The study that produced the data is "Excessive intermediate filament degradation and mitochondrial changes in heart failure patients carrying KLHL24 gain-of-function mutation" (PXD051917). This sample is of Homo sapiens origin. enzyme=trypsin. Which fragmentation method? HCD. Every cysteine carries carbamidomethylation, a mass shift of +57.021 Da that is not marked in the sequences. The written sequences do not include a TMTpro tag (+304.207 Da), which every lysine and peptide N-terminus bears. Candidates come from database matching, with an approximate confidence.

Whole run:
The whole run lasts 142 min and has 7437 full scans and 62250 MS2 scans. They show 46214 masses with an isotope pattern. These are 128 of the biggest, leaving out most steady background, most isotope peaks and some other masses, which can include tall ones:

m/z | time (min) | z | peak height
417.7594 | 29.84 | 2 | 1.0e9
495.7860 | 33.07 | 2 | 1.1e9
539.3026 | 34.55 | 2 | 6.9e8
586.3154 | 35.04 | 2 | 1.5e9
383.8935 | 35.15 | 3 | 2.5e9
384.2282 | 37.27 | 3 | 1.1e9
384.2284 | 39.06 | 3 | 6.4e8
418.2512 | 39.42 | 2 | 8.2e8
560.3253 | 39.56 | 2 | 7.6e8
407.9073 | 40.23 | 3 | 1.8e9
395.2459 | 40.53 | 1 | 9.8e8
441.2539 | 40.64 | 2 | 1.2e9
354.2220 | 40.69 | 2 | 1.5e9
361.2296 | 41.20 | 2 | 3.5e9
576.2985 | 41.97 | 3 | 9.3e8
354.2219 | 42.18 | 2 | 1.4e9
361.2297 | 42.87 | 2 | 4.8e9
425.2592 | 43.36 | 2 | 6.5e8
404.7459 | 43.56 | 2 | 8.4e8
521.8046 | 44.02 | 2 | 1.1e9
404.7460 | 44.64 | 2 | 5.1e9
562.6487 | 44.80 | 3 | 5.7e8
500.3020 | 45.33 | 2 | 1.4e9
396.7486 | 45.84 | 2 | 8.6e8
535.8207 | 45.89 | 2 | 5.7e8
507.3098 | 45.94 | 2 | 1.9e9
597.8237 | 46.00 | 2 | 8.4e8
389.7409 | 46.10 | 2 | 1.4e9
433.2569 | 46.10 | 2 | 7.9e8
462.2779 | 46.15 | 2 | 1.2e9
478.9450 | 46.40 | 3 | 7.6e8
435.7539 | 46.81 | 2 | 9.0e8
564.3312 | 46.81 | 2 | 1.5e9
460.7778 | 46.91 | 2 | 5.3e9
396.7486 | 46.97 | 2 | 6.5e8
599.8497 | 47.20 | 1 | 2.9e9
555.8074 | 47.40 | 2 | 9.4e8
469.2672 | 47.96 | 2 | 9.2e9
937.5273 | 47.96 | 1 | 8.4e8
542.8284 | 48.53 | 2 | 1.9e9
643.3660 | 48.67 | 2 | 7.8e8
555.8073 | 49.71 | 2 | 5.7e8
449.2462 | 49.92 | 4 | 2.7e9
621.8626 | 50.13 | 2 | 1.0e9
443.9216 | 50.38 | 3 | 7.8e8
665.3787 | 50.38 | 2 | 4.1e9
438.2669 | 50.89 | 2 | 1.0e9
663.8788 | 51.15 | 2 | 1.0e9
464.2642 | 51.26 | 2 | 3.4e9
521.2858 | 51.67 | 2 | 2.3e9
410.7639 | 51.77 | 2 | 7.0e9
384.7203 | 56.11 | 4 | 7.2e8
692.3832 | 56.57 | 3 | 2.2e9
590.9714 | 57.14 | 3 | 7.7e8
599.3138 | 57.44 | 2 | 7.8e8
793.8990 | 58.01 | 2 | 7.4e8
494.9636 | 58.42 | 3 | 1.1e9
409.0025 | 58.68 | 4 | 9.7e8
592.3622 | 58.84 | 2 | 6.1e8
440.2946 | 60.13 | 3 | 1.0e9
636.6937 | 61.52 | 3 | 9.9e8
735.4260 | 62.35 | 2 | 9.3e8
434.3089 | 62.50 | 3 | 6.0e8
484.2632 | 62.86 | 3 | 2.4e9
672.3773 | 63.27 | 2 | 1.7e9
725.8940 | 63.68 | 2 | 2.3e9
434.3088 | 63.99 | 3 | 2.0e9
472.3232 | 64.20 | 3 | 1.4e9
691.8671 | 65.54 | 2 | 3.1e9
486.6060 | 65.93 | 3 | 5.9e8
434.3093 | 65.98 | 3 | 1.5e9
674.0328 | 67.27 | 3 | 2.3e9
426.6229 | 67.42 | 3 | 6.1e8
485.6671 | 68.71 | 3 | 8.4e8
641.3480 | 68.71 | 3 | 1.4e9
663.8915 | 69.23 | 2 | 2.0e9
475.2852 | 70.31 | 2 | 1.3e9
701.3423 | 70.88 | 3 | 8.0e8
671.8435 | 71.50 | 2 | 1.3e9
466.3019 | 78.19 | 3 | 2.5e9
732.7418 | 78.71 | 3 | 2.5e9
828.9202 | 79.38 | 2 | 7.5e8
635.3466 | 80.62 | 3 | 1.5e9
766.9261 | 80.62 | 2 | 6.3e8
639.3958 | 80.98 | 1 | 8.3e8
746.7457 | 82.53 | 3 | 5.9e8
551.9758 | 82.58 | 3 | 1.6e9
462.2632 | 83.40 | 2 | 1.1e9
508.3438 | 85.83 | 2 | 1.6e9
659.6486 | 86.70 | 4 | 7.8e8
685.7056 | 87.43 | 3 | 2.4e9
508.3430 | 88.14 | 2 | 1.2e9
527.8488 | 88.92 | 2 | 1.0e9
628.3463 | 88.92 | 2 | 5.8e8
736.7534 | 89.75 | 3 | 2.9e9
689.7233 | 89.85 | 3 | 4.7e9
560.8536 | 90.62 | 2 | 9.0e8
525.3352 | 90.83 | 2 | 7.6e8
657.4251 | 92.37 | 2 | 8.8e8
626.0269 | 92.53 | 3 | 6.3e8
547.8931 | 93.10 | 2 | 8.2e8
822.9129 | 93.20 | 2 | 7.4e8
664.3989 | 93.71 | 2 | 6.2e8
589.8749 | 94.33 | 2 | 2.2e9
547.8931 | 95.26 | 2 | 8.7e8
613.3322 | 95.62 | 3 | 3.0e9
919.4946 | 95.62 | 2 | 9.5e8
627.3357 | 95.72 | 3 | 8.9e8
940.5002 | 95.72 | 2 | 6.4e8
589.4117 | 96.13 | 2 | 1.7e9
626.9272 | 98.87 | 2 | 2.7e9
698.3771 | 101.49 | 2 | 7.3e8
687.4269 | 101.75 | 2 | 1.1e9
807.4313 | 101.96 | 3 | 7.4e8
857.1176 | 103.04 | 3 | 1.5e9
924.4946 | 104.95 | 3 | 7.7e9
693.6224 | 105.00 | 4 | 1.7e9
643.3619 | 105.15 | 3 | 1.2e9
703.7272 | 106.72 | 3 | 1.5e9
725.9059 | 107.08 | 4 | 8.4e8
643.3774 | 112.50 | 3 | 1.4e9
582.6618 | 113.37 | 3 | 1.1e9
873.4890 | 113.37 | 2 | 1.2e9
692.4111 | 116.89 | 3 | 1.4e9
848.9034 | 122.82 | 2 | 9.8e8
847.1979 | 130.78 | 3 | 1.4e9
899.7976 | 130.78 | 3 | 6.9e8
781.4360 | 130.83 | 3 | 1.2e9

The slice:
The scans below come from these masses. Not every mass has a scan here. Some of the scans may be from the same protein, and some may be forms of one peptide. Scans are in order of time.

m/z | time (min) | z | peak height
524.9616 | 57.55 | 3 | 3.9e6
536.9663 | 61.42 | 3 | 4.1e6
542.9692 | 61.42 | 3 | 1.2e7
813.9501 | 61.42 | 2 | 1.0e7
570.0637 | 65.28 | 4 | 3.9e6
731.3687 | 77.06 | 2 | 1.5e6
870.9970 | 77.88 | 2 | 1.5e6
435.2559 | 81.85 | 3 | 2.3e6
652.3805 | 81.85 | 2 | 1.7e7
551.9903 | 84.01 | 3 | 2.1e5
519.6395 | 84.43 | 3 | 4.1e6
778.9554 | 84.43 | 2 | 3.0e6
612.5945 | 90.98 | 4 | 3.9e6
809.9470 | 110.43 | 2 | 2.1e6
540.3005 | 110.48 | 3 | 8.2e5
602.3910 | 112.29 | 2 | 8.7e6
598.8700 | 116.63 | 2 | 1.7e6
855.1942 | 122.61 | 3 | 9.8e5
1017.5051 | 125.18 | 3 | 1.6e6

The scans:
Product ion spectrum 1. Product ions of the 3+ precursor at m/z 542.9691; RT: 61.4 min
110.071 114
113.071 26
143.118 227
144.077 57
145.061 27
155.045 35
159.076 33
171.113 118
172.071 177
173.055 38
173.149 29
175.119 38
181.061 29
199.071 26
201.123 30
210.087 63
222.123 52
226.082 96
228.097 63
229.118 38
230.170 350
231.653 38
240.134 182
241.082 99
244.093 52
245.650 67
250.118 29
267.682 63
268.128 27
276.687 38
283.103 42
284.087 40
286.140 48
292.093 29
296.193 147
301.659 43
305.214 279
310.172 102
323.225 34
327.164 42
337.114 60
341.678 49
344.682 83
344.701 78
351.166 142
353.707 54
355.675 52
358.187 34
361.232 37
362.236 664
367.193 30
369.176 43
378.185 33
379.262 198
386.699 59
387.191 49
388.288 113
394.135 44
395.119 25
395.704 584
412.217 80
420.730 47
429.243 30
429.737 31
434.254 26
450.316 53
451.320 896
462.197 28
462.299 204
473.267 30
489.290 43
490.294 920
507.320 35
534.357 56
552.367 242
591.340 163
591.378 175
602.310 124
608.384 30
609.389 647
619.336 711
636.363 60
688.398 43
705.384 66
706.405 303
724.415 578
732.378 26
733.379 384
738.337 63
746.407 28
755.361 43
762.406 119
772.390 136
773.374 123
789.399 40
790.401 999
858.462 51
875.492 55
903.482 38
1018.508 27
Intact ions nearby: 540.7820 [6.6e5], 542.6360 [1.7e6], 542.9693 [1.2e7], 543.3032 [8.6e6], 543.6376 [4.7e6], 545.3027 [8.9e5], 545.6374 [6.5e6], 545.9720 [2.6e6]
Assigned peaks: 143.118 [int GL-CO]; 144.077 [int NG-CO]; 145.061 [int DG-CO]; 159.076 [int GT]; 171.113 [int GL]; 172.071 [int NG]; 173.055 [int DG]; 201.123 [int LD-CO]; 226.082 [int EN-H2O]; 229.118 [int LD]; 244.093 [int EN]; 267.682 [y2-H2O^2]; 276.687 [y2^2]; 286.140 [int GLD]; 296.193 [y3-H2O^2]; 305.214 [whole tag]; 353.707 [y4-H2O^2]; 362.236 [b1]; 451.320 [y1]; 462.299 [a2]; 473.267 [b2-NH3]; 490.294 [b2]; 534.357 [y2-H2O]; 552.367 [y2]; 591.340 [a3]; 591.378 [y3-H2O]; 602.310 [b3-NH3]; 609.389 [y3]; 619.336 [b3]; 705.384 [a4]; 706.405 [y4-H2O]; 724.415 [y4]; 733.379 [b4]; 762.406 [a5]; 772.390 [b5-H2O]; 773.374 [b5-NH3]; 790.401 [b5]; 875.492 [a6]; 903.482 [b6]; 1018.508 [b7]
Proposed peptide: GQENGLDGTK
Certainty: 0.99
From: Ubiquitin-associated protein 2-like (UBAP2L, Q14157)

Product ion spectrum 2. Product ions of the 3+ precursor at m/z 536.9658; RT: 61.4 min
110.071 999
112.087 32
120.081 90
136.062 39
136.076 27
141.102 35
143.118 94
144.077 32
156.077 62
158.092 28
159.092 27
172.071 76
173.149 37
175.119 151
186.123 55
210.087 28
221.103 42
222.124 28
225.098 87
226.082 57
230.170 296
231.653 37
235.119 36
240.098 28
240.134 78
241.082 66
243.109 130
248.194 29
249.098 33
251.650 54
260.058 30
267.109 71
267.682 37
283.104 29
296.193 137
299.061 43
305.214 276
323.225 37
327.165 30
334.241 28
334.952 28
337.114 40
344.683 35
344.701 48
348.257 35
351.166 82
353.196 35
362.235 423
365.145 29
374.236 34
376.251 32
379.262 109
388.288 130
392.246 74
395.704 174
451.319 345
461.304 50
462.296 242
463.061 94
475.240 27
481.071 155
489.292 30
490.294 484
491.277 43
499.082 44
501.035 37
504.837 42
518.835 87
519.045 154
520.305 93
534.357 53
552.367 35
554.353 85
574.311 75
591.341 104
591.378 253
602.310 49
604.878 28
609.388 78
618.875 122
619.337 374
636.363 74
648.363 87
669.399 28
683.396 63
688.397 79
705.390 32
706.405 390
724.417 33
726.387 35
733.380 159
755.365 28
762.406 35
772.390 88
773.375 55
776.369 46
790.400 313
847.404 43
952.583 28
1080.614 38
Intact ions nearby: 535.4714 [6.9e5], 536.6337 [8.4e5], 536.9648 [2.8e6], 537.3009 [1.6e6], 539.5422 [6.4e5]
Assigned peaks: no ion series assigned
Proposed peptide: not identified

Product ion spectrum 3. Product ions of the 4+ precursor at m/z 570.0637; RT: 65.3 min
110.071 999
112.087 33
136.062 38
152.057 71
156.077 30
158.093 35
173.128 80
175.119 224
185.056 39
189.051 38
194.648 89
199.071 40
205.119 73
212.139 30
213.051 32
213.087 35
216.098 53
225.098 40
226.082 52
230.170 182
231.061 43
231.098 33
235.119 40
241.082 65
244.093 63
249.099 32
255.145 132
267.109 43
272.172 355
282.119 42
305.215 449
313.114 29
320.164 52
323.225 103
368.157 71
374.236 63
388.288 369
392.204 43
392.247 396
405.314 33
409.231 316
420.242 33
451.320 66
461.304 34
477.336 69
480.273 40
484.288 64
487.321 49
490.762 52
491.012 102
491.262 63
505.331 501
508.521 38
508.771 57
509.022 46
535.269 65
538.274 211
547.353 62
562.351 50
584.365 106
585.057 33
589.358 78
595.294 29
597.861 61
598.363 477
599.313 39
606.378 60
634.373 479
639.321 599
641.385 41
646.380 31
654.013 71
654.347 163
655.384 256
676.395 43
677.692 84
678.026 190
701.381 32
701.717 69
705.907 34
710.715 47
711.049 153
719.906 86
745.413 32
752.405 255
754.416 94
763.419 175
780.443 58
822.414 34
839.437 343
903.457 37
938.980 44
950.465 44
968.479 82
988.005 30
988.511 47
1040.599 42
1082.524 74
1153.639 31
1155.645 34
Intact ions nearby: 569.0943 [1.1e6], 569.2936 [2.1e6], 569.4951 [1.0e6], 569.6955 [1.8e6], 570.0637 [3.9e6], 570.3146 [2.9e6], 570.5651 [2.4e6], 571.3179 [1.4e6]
Assigned peaks: 110.071 [imm. H]; 112.087 [imm. R-NH3]; 158.093 [y1-NH3]; 175.119 [y1]; 205.119 [y3^2]; 213.087 [int TE-H2O]; 216.098 [int NE-CO]; 226.082 [int NE-H2O]; 231.098 [int TE]; 235.119 [int HP]; 244.093 [int NE]; 249.099 [int EH-H2O]; 255.145 [y2-NH3]; 267.109 [int EH]; 272.172 [y2]; 305.215 [whole tag]; 320.164 [y5^2]; 368.157 [int TEH]; 392.204 [y3-NH3]; 392.247 [b1]; 409.231 [y3]; 477.336 [a2]; 487.321 [b2-H2O]; 505.331 [b2]; 538.274 [y4]; 547.353 [int KN]; 562.351 [int EK]; 589.358 [b5-H2O^2]; 598.363 [b5^2]; 606.378 [a3]; 634.373 [b3]; 639.321 [y5]; 646.380 [b6-H2O^2]; 655.384 [b6^2]; 676.395 [int EKN]; 701.717 [b13^3]; 719.906 [b7^2]; 752.405 [y6]; 754.416 [b8-H2O^2]; 763.419 [b4]; 822.414 [y7-NH3]; 839.437 [y7]; 950.465 [y8-H2O]; 968.479 [y8]; 1082.524 [y9]
Proposed peptide: SLEEKNESLTEHPR
Certainty: 0.99
From: Protein SCAF11 (SCAF11, Q99590)

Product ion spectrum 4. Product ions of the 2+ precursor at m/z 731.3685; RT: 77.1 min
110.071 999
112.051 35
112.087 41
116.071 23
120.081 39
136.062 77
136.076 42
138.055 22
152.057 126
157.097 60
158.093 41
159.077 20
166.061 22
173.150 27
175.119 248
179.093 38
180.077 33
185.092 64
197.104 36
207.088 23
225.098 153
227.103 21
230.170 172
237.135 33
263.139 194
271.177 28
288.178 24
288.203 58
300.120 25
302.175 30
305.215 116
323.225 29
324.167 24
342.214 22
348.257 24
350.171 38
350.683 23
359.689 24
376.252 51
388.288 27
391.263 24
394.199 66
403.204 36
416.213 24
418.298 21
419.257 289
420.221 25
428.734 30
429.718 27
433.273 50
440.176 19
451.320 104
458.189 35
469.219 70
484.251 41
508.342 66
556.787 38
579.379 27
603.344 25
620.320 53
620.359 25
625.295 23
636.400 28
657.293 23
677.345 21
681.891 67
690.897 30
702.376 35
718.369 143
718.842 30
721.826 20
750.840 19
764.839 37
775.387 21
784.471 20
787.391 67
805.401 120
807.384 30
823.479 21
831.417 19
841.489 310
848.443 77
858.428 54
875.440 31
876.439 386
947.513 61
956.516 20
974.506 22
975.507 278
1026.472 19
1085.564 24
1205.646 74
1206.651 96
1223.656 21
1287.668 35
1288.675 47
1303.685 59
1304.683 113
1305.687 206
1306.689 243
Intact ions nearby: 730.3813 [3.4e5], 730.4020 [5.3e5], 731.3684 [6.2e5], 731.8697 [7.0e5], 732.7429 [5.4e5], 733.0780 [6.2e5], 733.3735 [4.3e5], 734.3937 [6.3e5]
Assigned peaks: 110.071 [imm. H]; 120.081 [imm. F]; 263.139 [y2]; 300.120 [int PSD]; 305.215 [whole tag]; 324.167 [int VHS]; 350.171 [y3]; 391.263 [a1]; 419.257 [b1]; 458.189 [int PSDSA]; 469.219 [y4-H2O]; 556.787 [b8^2]; 603.344 [b3]; 718.369 [b4]; 787.391 [b5-H2O]; 805.401 [b5]; 848.443 [a6]; 858.428 [b6-H2O]; 876.439 [b6]; 947.513 [a7]; 975.507 [b7]
Proposed peptide: NPSDSAVHSPF
Certainty: 0.99
From: Ubiquitin-associated protein 2-like (UBAP2L, Q14157)

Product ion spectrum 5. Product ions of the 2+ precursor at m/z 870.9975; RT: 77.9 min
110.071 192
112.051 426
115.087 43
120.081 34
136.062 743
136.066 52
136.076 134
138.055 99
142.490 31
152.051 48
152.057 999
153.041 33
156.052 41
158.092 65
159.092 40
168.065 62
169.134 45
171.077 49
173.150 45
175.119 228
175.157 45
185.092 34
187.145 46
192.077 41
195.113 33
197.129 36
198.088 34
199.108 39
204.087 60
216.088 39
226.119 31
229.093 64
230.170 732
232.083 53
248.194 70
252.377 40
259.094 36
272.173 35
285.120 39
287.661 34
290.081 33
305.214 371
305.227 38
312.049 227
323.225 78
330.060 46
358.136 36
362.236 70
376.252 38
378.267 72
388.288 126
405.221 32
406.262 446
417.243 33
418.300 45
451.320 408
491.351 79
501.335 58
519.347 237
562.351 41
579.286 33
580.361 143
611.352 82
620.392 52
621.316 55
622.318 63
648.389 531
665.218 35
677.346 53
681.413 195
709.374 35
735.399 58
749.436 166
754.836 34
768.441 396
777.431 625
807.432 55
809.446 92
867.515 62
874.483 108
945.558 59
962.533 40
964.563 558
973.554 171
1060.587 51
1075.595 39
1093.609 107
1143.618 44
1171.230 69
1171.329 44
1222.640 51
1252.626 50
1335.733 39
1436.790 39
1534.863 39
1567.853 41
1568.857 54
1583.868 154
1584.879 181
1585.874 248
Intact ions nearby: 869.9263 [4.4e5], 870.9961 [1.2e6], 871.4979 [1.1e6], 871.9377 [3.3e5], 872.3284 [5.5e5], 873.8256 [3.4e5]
Assigned peaks: 305.214 [whole tag]; 378.267 [a1]; 406.262 [b1]; 451.320 [y1]; 491.351 [a2]; 501.335 [b2-H2O]; 519.347 [b2]; 562.351 [y2-H2O]; 580.361 [y2]; 620.392 [a3]; 648.389 [b3]; 681.413 [y3]; 749.436 [a4]; 768.441 [y4]; 777.431 [b4]; 867.515 [y5]; 874.483 [b5]; 945.558 [a6]; 964.563 [y6]; 973.554 [b6]; 1060.587 [b7]; 1075.595 [y7-H2O]; 1093.609 [y7]; 1143.618 [b8-H2O]; 1222.640 [y8]; 1335.733 [y9]
Proposed peptide: TLEEPVSTEK
Certainty: 0.99
From: Protein SCAF11 (SCAF11, Q99590)

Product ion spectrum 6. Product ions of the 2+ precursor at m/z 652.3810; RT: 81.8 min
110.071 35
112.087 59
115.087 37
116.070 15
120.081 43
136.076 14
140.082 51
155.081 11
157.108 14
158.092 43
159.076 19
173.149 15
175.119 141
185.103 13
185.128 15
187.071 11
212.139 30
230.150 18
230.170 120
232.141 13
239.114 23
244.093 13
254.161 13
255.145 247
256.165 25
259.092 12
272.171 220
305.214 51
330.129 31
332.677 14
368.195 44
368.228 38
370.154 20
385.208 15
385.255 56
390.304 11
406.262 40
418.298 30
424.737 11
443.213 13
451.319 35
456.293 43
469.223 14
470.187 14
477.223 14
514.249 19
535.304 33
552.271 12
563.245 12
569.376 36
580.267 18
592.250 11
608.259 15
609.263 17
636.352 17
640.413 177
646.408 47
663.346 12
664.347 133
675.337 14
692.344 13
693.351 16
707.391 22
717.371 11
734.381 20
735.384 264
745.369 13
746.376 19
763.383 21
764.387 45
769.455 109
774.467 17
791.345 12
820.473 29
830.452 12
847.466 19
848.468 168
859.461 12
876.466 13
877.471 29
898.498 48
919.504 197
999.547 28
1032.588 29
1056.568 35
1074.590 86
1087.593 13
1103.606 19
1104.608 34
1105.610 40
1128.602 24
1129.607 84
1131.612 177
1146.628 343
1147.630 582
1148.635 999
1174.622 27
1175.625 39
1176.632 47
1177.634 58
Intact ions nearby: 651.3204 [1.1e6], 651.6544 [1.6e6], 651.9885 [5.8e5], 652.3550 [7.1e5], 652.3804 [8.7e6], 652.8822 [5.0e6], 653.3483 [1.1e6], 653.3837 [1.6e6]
Assigned peaks: 112.087 [imm. R-NH3]; 157.108 [y1-H2O]; 158.092 [y1-NH3]; 175.119 [y1]; 254.161 [y2-H2O]; 255.145 [y2-NH3]; 256.165 [int ALA]; 272.171 [y2]; 305.214 [whole tag]; 330.129 [int EEA]; 368.228 [y3-NH3]; 385.208 [int EALA]; 385.255 [y3]; 406.262 [b1]; 443.213 [int EEAL]; 456.293 [y4]; 535.304 [b2]; 569.376 [y5]; 636.352 [a3]; 640.413 [y6]; 664.347 [b3]; 707.391 [a4]; 717.371 [b4-H2O]; 735.384 [b4]; 769.455 [y7]; 820.473 [a5]; 830.452 [b5-H2O]; 848.468 [b5]; 898.498 [y8]; 919.504 [b6]; 1032.588 [b7]
Proposed peptide: TEEALALPR
Certainty: 0.99
From: Bifunctional epoxide hydrolase 2 (EPHX2, P34913)

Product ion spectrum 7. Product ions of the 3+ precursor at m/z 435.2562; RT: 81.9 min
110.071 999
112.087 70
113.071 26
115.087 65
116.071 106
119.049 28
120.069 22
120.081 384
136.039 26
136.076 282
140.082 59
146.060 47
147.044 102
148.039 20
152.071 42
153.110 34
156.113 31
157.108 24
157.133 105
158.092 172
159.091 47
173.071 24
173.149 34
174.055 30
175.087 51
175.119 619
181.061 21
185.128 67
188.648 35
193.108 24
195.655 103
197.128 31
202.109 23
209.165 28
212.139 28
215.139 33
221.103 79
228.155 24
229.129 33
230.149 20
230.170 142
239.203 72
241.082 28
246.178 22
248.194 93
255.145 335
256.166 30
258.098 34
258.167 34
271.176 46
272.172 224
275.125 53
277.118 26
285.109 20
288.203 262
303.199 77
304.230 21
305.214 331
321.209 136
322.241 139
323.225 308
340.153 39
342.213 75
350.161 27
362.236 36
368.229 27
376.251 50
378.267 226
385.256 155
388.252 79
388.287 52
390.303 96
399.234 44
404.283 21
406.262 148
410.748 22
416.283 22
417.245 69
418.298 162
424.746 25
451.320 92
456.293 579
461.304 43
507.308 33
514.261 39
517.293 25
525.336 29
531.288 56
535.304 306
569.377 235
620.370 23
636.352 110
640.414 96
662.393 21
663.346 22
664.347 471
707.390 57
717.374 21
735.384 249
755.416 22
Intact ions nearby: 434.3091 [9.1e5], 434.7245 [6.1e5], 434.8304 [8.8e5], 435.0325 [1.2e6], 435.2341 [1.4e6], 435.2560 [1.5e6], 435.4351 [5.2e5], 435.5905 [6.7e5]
The same neutral mass as scan 6, in a different charge state and at about the same time. The peaks in common include scan 6's b3, b4, y1, y2, y3, y4, y5 and y6.
Assigned peaks: 112.087 [imm. R-NH3]; 157.108 [y1-H2O]; 158.092 [y1-NH3]; 175.119 [y1]; 255.145 [y2-NH3]; 256.166 [int ALA]; 272.172 [y2]; 305.214 [whole tag]; 368.229 [y3-NH3]; 378.267 [a1]; 385.256 [y3]; 406.262 [b1]; 456.293 [y4]; 507.308 [a2]; 517.293 [b2-H2O]; 535.304 [b2]; 569.377 [y5]; 636.352 [a3]; 640.414 [y6]; 664.347 [b3]; 707.390 [a4]; 717.374 [b4-H2O]; 735.384 [b4]
Proposed peptide: TEEALALPR
Certainty: 0.99
From: Bifunctional epoxide hydrolase 2 (EPHX2, P34913)

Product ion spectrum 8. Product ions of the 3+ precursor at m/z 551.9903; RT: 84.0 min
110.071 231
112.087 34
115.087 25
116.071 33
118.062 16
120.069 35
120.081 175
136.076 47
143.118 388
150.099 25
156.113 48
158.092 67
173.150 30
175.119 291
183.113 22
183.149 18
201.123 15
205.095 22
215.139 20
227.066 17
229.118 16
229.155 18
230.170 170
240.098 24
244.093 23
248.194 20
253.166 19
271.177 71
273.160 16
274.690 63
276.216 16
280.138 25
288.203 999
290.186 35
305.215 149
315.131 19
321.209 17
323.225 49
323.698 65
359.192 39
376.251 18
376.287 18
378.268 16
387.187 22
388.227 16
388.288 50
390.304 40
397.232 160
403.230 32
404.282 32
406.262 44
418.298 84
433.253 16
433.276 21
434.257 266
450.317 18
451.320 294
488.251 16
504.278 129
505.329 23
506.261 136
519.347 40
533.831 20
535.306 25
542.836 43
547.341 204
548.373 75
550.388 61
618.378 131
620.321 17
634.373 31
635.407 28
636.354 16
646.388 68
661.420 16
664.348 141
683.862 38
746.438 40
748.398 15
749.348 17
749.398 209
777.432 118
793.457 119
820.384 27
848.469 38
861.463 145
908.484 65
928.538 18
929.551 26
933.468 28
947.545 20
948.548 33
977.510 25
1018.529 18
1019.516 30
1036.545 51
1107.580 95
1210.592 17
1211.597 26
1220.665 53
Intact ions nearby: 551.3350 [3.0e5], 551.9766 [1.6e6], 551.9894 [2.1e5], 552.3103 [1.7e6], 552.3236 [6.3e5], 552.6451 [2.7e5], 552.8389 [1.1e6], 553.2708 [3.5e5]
Assigned peaks: 274.690 [y2^2]; 305.215 [whole tag]; 378.268 [a1]; 406.262 [b1]; 451.320 [y1]; 535.306 [b2]; 548.373 [y2]; 618.378 [y3-NH3]; 635.407 [y3]; 636.354 [a3]; 664.348 [b3]; 746.438 [y4-H2O]; 777.432 [b4]
Proposed peptide: TEELIESPK
Certainty: 0.90
From: Protein SCAF11 (SCAF11, Q99590)

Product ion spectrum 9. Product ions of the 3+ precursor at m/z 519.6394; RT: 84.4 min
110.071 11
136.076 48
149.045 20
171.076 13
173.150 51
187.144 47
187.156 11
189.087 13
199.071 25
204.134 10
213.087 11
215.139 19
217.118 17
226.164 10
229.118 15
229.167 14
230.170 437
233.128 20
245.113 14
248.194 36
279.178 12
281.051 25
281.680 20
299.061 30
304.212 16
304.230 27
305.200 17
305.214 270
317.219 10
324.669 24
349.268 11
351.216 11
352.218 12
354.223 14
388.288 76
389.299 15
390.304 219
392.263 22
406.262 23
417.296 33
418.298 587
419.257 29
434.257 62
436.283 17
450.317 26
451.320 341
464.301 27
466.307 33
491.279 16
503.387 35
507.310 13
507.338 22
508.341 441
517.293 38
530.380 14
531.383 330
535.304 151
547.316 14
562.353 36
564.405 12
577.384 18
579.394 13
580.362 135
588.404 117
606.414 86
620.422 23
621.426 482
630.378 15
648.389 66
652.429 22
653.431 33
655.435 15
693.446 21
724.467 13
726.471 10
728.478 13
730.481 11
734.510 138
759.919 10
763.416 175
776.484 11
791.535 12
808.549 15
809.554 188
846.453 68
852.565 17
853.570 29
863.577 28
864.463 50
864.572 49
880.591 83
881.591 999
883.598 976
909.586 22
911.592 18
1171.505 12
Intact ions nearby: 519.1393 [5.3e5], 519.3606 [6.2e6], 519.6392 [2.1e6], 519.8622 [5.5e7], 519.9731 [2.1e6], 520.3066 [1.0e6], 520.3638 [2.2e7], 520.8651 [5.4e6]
Assigned peaks: 226.164 [y1^2]; 281.680 [y2-H2O^2]; 305.214 [whole tag]; 406.262 [a1]; 434.257 [b1]; 451.320 [y1]; 507.310 [a2]; 517.293 [b2-H2O]; 535.304 [b2]; 562.353 [y2-H2O]; 580.362 [y2]; 630.378 [b3-H2O]; 648.389 [b3]; 693.446 [y3]; 763.416 [b4]; 776.484 [y4-H2O]; 846.453 [b5-H2O]; 864.463 [b5]
Proposed peptide: ETLDTLEK
Certainty: 0.99
From: Nardilysin (NRDC, O43847)

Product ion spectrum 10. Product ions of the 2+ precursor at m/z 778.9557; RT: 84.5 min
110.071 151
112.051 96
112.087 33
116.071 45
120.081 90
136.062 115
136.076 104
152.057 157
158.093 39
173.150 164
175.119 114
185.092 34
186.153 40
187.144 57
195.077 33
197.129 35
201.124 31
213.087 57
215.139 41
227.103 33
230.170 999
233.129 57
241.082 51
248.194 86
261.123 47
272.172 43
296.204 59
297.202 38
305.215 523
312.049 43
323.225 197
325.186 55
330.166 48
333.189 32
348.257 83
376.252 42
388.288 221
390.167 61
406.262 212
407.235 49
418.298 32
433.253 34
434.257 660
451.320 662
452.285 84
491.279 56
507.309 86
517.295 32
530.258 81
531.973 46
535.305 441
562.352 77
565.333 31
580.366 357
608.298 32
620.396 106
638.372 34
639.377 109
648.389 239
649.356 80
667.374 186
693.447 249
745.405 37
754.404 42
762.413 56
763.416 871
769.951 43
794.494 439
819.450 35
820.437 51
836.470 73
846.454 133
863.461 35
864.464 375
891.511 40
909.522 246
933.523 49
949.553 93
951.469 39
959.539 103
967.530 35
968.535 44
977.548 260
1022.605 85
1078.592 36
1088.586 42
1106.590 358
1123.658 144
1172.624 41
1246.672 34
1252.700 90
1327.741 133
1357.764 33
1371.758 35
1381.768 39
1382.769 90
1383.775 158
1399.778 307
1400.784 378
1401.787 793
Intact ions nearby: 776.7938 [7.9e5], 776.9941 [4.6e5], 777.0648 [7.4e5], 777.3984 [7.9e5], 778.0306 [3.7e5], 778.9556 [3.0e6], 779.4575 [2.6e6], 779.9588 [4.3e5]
Same neutral mass as scan 9, at another charge and at about the same time. Shared peaks include scan 9's b1, b2, b3, b4, b5, y1, y2 and y3.
Assigned peaks: 187.144 [int TL-CO]; 197.129 [int TL-H2O]; 215.139 [int TL]; 305.215 [whole tag]; 330.166 [int TLD]; 406.262 [a1]; 434.257 [b1]; 451.320 [y1]; 507.309 [a2]; 517.295 [b2-H2O]; 535.305 [b2]; 562.352 [y2-H2O]; 580.366 [y2]; 620.396 [a3]; 648.389 [b3]; 693.447 [y3]; 745.405 [b4-H2O]; 763.416 [b4]; 769.951 [prec-H2O^2]; 794.494 [y4]; 836.470 [a5]; 846.454 [b5-H2O]; 864.464 [b5]; 891.511 [y5-H2O]; 909.522 [y5]; 949.553 [a6]; 959.539 [b6-H2O]; 977.548 [b6]; 1022.605 [y6]; 1078.592 [a7]; 1088.586 [b7-H2O]; 1106.590 [b7]; 1123.658 [y7]
Proposed peptide: ETLDTLEK
Certainty: 0.99
From: Nardilysin (NRDC, O43847)

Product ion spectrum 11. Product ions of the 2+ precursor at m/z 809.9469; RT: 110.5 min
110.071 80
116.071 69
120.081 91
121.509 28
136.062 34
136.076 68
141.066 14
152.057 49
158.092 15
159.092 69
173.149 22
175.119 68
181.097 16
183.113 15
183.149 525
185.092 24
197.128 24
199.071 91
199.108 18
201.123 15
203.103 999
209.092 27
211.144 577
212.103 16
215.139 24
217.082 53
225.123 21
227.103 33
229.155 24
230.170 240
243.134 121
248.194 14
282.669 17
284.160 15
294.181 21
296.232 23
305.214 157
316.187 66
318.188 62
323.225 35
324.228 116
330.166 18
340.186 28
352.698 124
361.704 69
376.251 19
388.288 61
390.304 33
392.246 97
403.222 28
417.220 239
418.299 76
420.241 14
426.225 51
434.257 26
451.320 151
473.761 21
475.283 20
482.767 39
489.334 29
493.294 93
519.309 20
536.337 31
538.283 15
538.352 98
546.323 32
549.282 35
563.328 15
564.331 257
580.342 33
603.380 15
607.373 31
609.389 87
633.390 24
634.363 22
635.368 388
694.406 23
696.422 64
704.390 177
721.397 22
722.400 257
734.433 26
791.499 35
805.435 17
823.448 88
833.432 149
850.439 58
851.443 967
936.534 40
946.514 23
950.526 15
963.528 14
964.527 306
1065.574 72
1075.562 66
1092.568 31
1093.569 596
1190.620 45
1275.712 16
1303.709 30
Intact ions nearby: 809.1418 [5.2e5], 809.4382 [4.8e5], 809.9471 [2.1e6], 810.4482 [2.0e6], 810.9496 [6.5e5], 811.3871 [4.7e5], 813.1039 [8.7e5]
Assigned peaks: 183.149 [int PL-CO]; 185.092 [y2-H2O]; 199.071 [int SE-H2O]; 199.108 [int EP-CO]; 203.103 [y2]; 209.092 [int EP-H2O]; 211.144 [int PL]; 215.139 [int EL-CO]; 217.082 [int SE]; 225.123 [int EL-H2O]; 227.103 [int EP]; 243.134 [int EL]; 305.214 [whole tag]; 316.187 [y3]; 324.228 [int PLL]; 330.166 [int SEL]; 340.186 [int LEP]; 392.246 [b1]; 475.283 [b2-H2O]; 493.294 [b2]; 536.337 [a3]; 546.323 [b3-H2O]; 564.331 [b3]; 607.373 [a4]; 635.368 [b4]; 694.406 [a5]; 704.390 [b5-H2O]; 722.400 [b5]; 823.448 [a6]; 833.432 [b6-H2O]; 851.443 [b6]; 936.534 [a7]; 946.514 [b7-H2O]; 964.527 [b7]; 1065.574 [a8]; 1075.562 [b8-H2O]; 1093.569 [b8]; 1190.620 [b9]; 1275.712 [a10]; 1303.709 [b10]
Proposed peptide: STAASELEPLLPS
Certainty: 0.99
From: Lysosomal amino acid transporter 1 homolog (SLC66A1, Q6ZP29)

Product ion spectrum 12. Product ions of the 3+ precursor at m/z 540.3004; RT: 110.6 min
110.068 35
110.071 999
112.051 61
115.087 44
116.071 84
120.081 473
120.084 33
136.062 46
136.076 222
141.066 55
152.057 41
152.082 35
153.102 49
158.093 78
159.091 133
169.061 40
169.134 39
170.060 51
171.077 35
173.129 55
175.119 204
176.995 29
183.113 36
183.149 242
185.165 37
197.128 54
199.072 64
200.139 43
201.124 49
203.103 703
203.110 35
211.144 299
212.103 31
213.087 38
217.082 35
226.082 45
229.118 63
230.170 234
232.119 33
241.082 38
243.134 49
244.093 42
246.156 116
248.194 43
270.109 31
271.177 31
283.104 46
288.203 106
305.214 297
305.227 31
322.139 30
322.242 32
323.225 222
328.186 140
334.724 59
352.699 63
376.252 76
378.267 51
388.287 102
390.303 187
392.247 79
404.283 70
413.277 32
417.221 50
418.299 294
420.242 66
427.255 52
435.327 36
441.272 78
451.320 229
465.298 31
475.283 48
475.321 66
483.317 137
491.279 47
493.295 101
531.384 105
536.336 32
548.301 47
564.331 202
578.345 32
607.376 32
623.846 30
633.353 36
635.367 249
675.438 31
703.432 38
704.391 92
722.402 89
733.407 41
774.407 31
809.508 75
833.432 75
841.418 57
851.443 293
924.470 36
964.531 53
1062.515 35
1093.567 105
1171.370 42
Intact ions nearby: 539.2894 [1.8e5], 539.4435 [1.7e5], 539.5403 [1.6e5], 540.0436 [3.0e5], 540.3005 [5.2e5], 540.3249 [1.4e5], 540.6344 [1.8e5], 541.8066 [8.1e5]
The same neutral mass as scan 11, at another charge and at about the same time. Recurring here: that scan's b2, b3, b4, b5, b6, b7, b8 and y2.
Assigned peaks: 203.103 [y2]; 305.214 [whole tag]; 392.247 [b1]; 465.298 [a2]; 475.283 [b2-H2O]; 493.295 [b2]; 536.336 [a3]; 564.331 [b3]; 607.376 [a4]; 635.367 [b4]; 704.391 [b5-H2O]; 722.402 [b5]; 833.432 [b6-H2O]; 851.443 [b6]; 964.531 [b7]; 1093.567 [b8]
Proposed peptide: STAASELEPLLPS
Certainty: 0.99
From: Lysosomal amino acid transporter 1 homolog (SLC66A1, Q6ZP29)

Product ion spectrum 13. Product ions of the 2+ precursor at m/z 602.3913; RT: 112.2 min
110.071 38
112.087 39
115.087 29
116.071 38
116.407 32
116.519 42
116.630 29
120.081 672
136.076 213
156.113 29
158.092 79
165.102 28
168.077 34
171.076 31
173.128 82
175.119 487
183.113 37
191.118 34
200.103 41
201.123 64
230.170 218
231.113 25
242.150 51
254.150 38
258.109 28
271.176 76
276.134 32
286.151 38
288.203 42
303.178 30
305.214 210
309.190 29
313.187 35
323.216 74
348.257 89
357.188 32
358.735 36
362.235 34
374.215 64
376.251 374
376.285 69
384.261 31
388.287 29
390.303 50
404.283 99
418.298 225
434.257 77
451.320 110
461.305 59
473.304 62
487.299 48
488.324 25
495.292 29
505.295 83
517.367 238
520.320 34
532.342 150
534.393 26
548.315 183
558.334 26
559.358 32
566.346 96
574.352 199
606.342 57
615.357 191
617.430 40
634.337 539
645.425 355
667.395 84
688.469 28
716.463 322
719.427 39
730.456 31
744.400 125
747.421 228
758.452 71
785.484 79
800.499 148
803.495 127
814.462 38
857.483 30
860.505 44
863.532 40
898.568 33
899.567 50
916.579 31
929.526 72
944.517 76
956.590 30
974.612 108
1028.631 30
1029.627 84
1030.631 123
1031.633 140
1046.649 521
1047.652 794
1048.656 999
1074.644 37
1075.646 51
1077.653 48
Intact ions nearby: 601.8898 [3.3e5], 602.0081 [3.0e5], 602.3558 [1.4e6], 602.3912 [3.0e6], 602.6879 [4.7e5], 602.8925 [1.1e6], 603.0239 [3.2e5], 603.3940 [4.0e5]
Assigned peaks: 112.087 [imm. R-NH3]; 158.092 [y1-NH3]; 175.119 [y1]; 271.176 [y2-NH3]; 288.203 [y2]; 305.214 [whole tag]; 376.285 [a1]; 384.261 [y3-NH3]; 404.283 [b1]; 461.305 [b2]; 488.324 [y4]; 532.342 [b3]; 559.358 [y5]; 617.430 [a4]; 645.425 [b4]; 688.469 [a5]; 716.463 [b5]; 785.484 [b6-H2O]; 800.499 [y8]; 803.495 [b6]; 898.568 [b7-H2O]; 916.579 [b7]
Proposed peptide: VGALASLIR
Certainty: 0.99
From: Carboxypeptidase Q (CPQ, Q9Y646)

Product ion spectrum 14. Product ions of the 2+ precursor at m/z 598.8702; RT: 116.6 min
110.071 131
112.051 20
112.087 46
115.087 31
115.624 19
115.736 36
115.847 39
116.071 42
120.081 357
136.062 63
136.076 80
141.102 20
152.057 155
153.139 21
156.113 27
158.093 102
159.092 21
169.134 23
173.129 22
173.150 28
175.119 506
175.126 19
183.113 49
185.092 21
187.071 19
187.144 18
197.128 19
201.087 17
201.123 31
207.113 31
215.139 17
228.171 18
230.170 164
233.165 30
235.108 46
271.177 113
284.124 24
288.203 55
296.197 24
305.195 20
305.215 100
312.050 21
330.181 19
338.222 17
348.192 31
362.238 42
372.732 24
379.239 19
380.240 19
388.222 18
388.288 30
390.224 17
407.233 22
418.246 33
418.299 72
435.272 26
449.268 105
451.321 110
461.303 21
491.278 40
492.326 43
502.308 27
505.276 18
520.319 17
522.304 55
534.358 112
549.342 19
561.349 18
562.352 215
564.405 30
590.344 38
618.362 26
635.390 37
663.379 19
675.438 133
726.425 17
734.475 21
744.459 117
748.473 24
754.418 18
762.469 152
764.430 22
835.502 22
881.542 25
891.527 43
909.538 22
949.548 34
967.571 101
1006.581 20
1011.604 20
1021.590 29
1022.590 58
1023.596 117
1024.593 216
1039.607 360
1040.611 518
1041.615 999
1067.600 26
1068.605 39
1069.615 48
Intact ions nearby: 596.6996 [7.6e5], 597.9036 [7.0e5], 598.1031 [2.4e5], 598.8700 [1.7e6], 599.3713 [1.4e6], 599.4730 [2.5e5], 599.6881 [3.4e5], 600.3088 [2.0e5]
Assigned peaks: 112.087 [imm. R-NH3]; 120.081 [imm. F]; 158.093 [y1-NH3]; 175.119 [y1]; 271.177 [y2-NH3]; 288.203 [y2]; 305.215 [whole tag]; 330.181 [int LSF-H2O]; 348.192 [int LSF]; 362.238 [b1]; 418.246 [y3-NH3]; 435.272 [y3]; 449.268 [b2]; 505.276 [y4-NH3]; 522.304 [y4]; 534.358 [a3]; 562.352 [b3]; 618.362 [y5-NH3]; 635.390 [y5]; 675.438 [b4]; 734.475 [a5]; 744.459 [b5-H2O]; 748.473 [y6]; 762.469 [b5]; 835.502 [y7]; 881.542 [a6]; 891.527 [b6-H2O]; 909.538 [b6]
Proposed peptide: GSILSFLR
Certainty: 0.99
From: Nardilysin (NRDC, O43847)

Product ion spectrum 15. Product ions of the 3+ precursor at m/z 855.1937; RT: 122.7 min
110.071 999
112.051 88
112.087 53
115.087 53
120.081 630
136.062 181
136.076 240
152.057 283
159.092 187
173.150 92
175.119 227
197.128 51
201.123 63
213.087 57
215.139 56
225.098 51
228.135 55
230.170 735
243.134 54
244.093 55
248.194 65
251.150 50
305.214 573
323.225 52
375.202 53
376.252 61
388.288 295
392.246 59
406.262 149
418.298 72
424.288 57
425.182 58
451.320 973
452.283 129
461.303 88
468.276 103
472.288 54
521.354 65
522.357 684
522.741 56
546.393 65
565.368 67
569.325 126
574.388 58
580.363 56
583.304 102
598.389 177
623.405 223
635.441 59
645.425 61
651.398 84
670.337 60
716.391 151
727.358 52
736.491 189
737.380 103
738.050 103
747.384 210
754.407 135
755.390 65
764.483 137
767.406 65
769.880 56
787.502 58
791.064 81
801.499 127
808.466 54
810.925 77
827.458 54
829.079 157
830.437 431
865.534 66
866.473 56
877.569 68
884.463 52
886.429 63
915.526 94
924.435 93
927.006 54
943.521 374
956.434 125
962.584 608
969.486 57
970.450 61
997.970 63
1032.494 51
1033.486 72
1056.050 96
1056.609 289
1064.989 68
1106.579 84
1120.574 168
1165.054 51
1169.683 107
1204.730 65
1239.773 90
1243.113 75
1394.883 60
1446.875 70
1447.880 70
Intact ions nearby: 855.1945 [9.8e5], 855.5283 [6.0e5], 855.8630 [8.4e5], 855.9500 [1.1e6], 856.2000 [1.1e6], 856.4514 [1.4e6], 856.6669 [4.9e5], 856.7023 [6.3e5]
Assigned peaks: 120.081 [imm. F]; 136.076 [imm. Y]; 305.214 [whole tag]; 375.202 [int FNI]; 406.262 [b1]; 425.182 [int YFN]; 451.320 [y1]; 522.357 [y2]; 569.325 [b2]; 635.441 [y3]; 716.391 [b3]; 736.491 [y4]; 801.499 [b8^2]; 830.437 [b4]; 865.534 [y5]; 915.526 [a5]; 943.521 [b5]; 962.584 [y6]; 1056.609 [b6]; 1169.683 [b7]; 1394.883 [y7]
Proposed peptide: TYFNILIKPETLAK
Certainty: 0.99
From: Nardilysin (NRDC, O43847)

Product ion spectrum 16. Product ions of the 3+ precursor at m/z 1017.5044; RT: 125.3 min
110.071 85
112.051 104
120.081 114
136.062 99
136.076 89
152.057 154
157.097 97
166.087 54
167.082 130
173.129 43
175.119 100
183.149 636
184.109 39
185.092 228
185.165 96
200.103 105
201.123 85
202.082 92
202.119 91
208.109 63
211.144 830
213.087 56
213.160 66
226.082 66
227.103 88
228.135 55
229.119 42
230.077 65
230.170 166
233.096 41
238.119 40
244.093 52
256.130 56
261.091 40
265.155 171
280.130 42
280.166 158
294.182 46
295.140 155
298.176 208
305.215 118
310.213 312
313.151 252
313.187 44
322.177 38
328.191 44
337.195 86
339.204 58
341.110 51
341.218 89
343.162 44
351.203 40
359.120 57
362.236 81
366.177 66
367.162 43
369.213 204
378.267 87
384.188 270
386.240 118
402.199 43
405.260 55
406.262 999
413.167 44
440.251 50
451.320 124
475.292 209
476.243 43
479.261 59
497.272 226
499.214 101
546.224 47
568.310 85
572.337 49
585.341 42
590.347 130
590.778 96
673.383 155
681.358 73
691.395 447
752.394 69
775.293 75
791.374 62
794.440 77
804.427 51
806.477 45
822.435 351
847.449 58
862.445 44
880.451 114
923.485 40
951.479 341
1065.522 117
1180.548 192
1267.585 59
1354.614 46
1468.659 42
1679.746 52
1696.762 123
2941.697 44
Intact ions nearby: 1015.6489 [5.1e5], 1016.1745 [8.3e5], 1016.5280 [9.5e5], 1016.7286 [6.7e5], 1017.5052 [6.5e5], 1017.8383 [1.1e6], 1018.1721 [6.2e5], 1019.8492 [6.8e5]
Assigned peaks: 120.081 [imm. F]; 166.087 [y1]; 238.119 [int APS-H2O]; 256.130 [int APS]; 265.155 [y2]; 280.166 [int PSL-H2O]; 295.140 [int PSQ-H2O]; 298.176 [int PSL]; 305.215 [whole tag]; 310.213 [int PLV]; 313.151 [int PSQ]; 313.187 [int LAQ]; 339.204 [int QPL]; 341.110 [int END-H2O]; 343.162 [int NLD]; 359.120 [int END]; 369.213 [int APSL]; 378.267 [a1]; 384.188 [int PSQA]; 402.199 [int SSNL]; 406.262 [b1]; 475.292 [y4]; 497.272 [int PSLAQ]; 546.224 [int PSTME]; 572.337 [b3-H2O]; 590.347 [b3]; 673.383 [b4-H2O]; 691.395 [b4]; 794.440 [a5]; 804.427 [b5-H2O]; 822.435 [b5]; 923.485 [a6]; 951.479 [b6]; 1065.522 [b7]; 1180.548 [b8]; 1267.585 [b9]; 1354.614 [b10]; 1468.659 [b11]; 1679.746 [b13-NH3]; 1696.762 [b13]
Proposed peptide: TPSTMENDSSNLDPSQAPSLAQPLVF
Certainty: 0.99
From: Ubiquitin-associated protein 2-like (UBAP2L, Q14157)

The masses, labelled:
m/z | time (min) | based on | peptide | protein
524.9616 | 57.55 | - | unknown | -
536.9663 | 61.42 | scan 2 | unknown | -
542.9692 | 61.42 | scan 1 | GQENGLDGTK | UBAP2L
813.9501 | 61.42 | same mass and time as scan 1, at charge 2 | GQENGLDGTK | UBAP2L
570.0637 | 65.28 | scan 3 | SLEEKNESLTEHPR | SCAF11
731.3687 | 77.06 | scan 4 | NPSDSAVHSPF | UBAP2L
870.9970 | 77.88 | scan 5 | TLEEPVSTEK | SCAF11
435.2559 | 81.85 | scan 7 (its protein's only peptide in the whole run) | TEEALALPR | EPHX2 (rests on one peptide)
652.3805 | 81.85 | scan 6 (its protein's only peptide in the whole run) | TEEALALPR | EPHX2 (rests on one peptide)
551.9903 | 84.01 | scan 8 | TEELIESPK | SCAF11
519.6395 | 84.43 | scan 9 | ETLDTLEK | NRDC
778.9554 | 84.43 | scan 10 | ETLDTLEK | NRDC
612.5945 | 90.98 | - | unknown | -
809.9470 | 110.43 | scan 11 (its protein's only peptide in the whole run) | STAASELEPLLPS | SLC66A1 (rests on one peptide)
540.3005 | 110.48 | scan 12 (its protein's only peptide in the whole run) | STAASELEPLLPS | SLC66A1 (rests on one peptide)
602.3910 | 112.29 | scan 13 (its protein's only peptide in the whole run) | VGALASLIR | CPQ (rests on one peptide)
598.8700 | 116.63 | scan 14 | GSILSFLR | NRDC
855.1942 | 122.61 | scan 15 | TYFNILIKPETLAK | NRDC
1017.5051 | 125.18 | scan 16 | TPSTMENDSSNLDPSQAPSLAQPLVF | UBAP2L

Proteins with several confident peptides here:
- Scans 1, 4 and 16: 3 peptides of Ubiquitin-associated protein 2-like (UBAP2L, Q14157). These scans cover residues 152-161, 291-316 and 408-418 of its 1087 residues.
- Scans 3, 5 and 8: 3 peptides of Protein SCAF11 (SCAF11, Q99590). These scans cover residues 602-610, 680-693 and 1451-1460 of its 1463 residues.
- Scans 9, 10, 14 and 15: 3 peptides of Nardilysin (NRDC, O43847). These scans cover residues 387-394, 471-478 and 801-814 of its 1151 residues.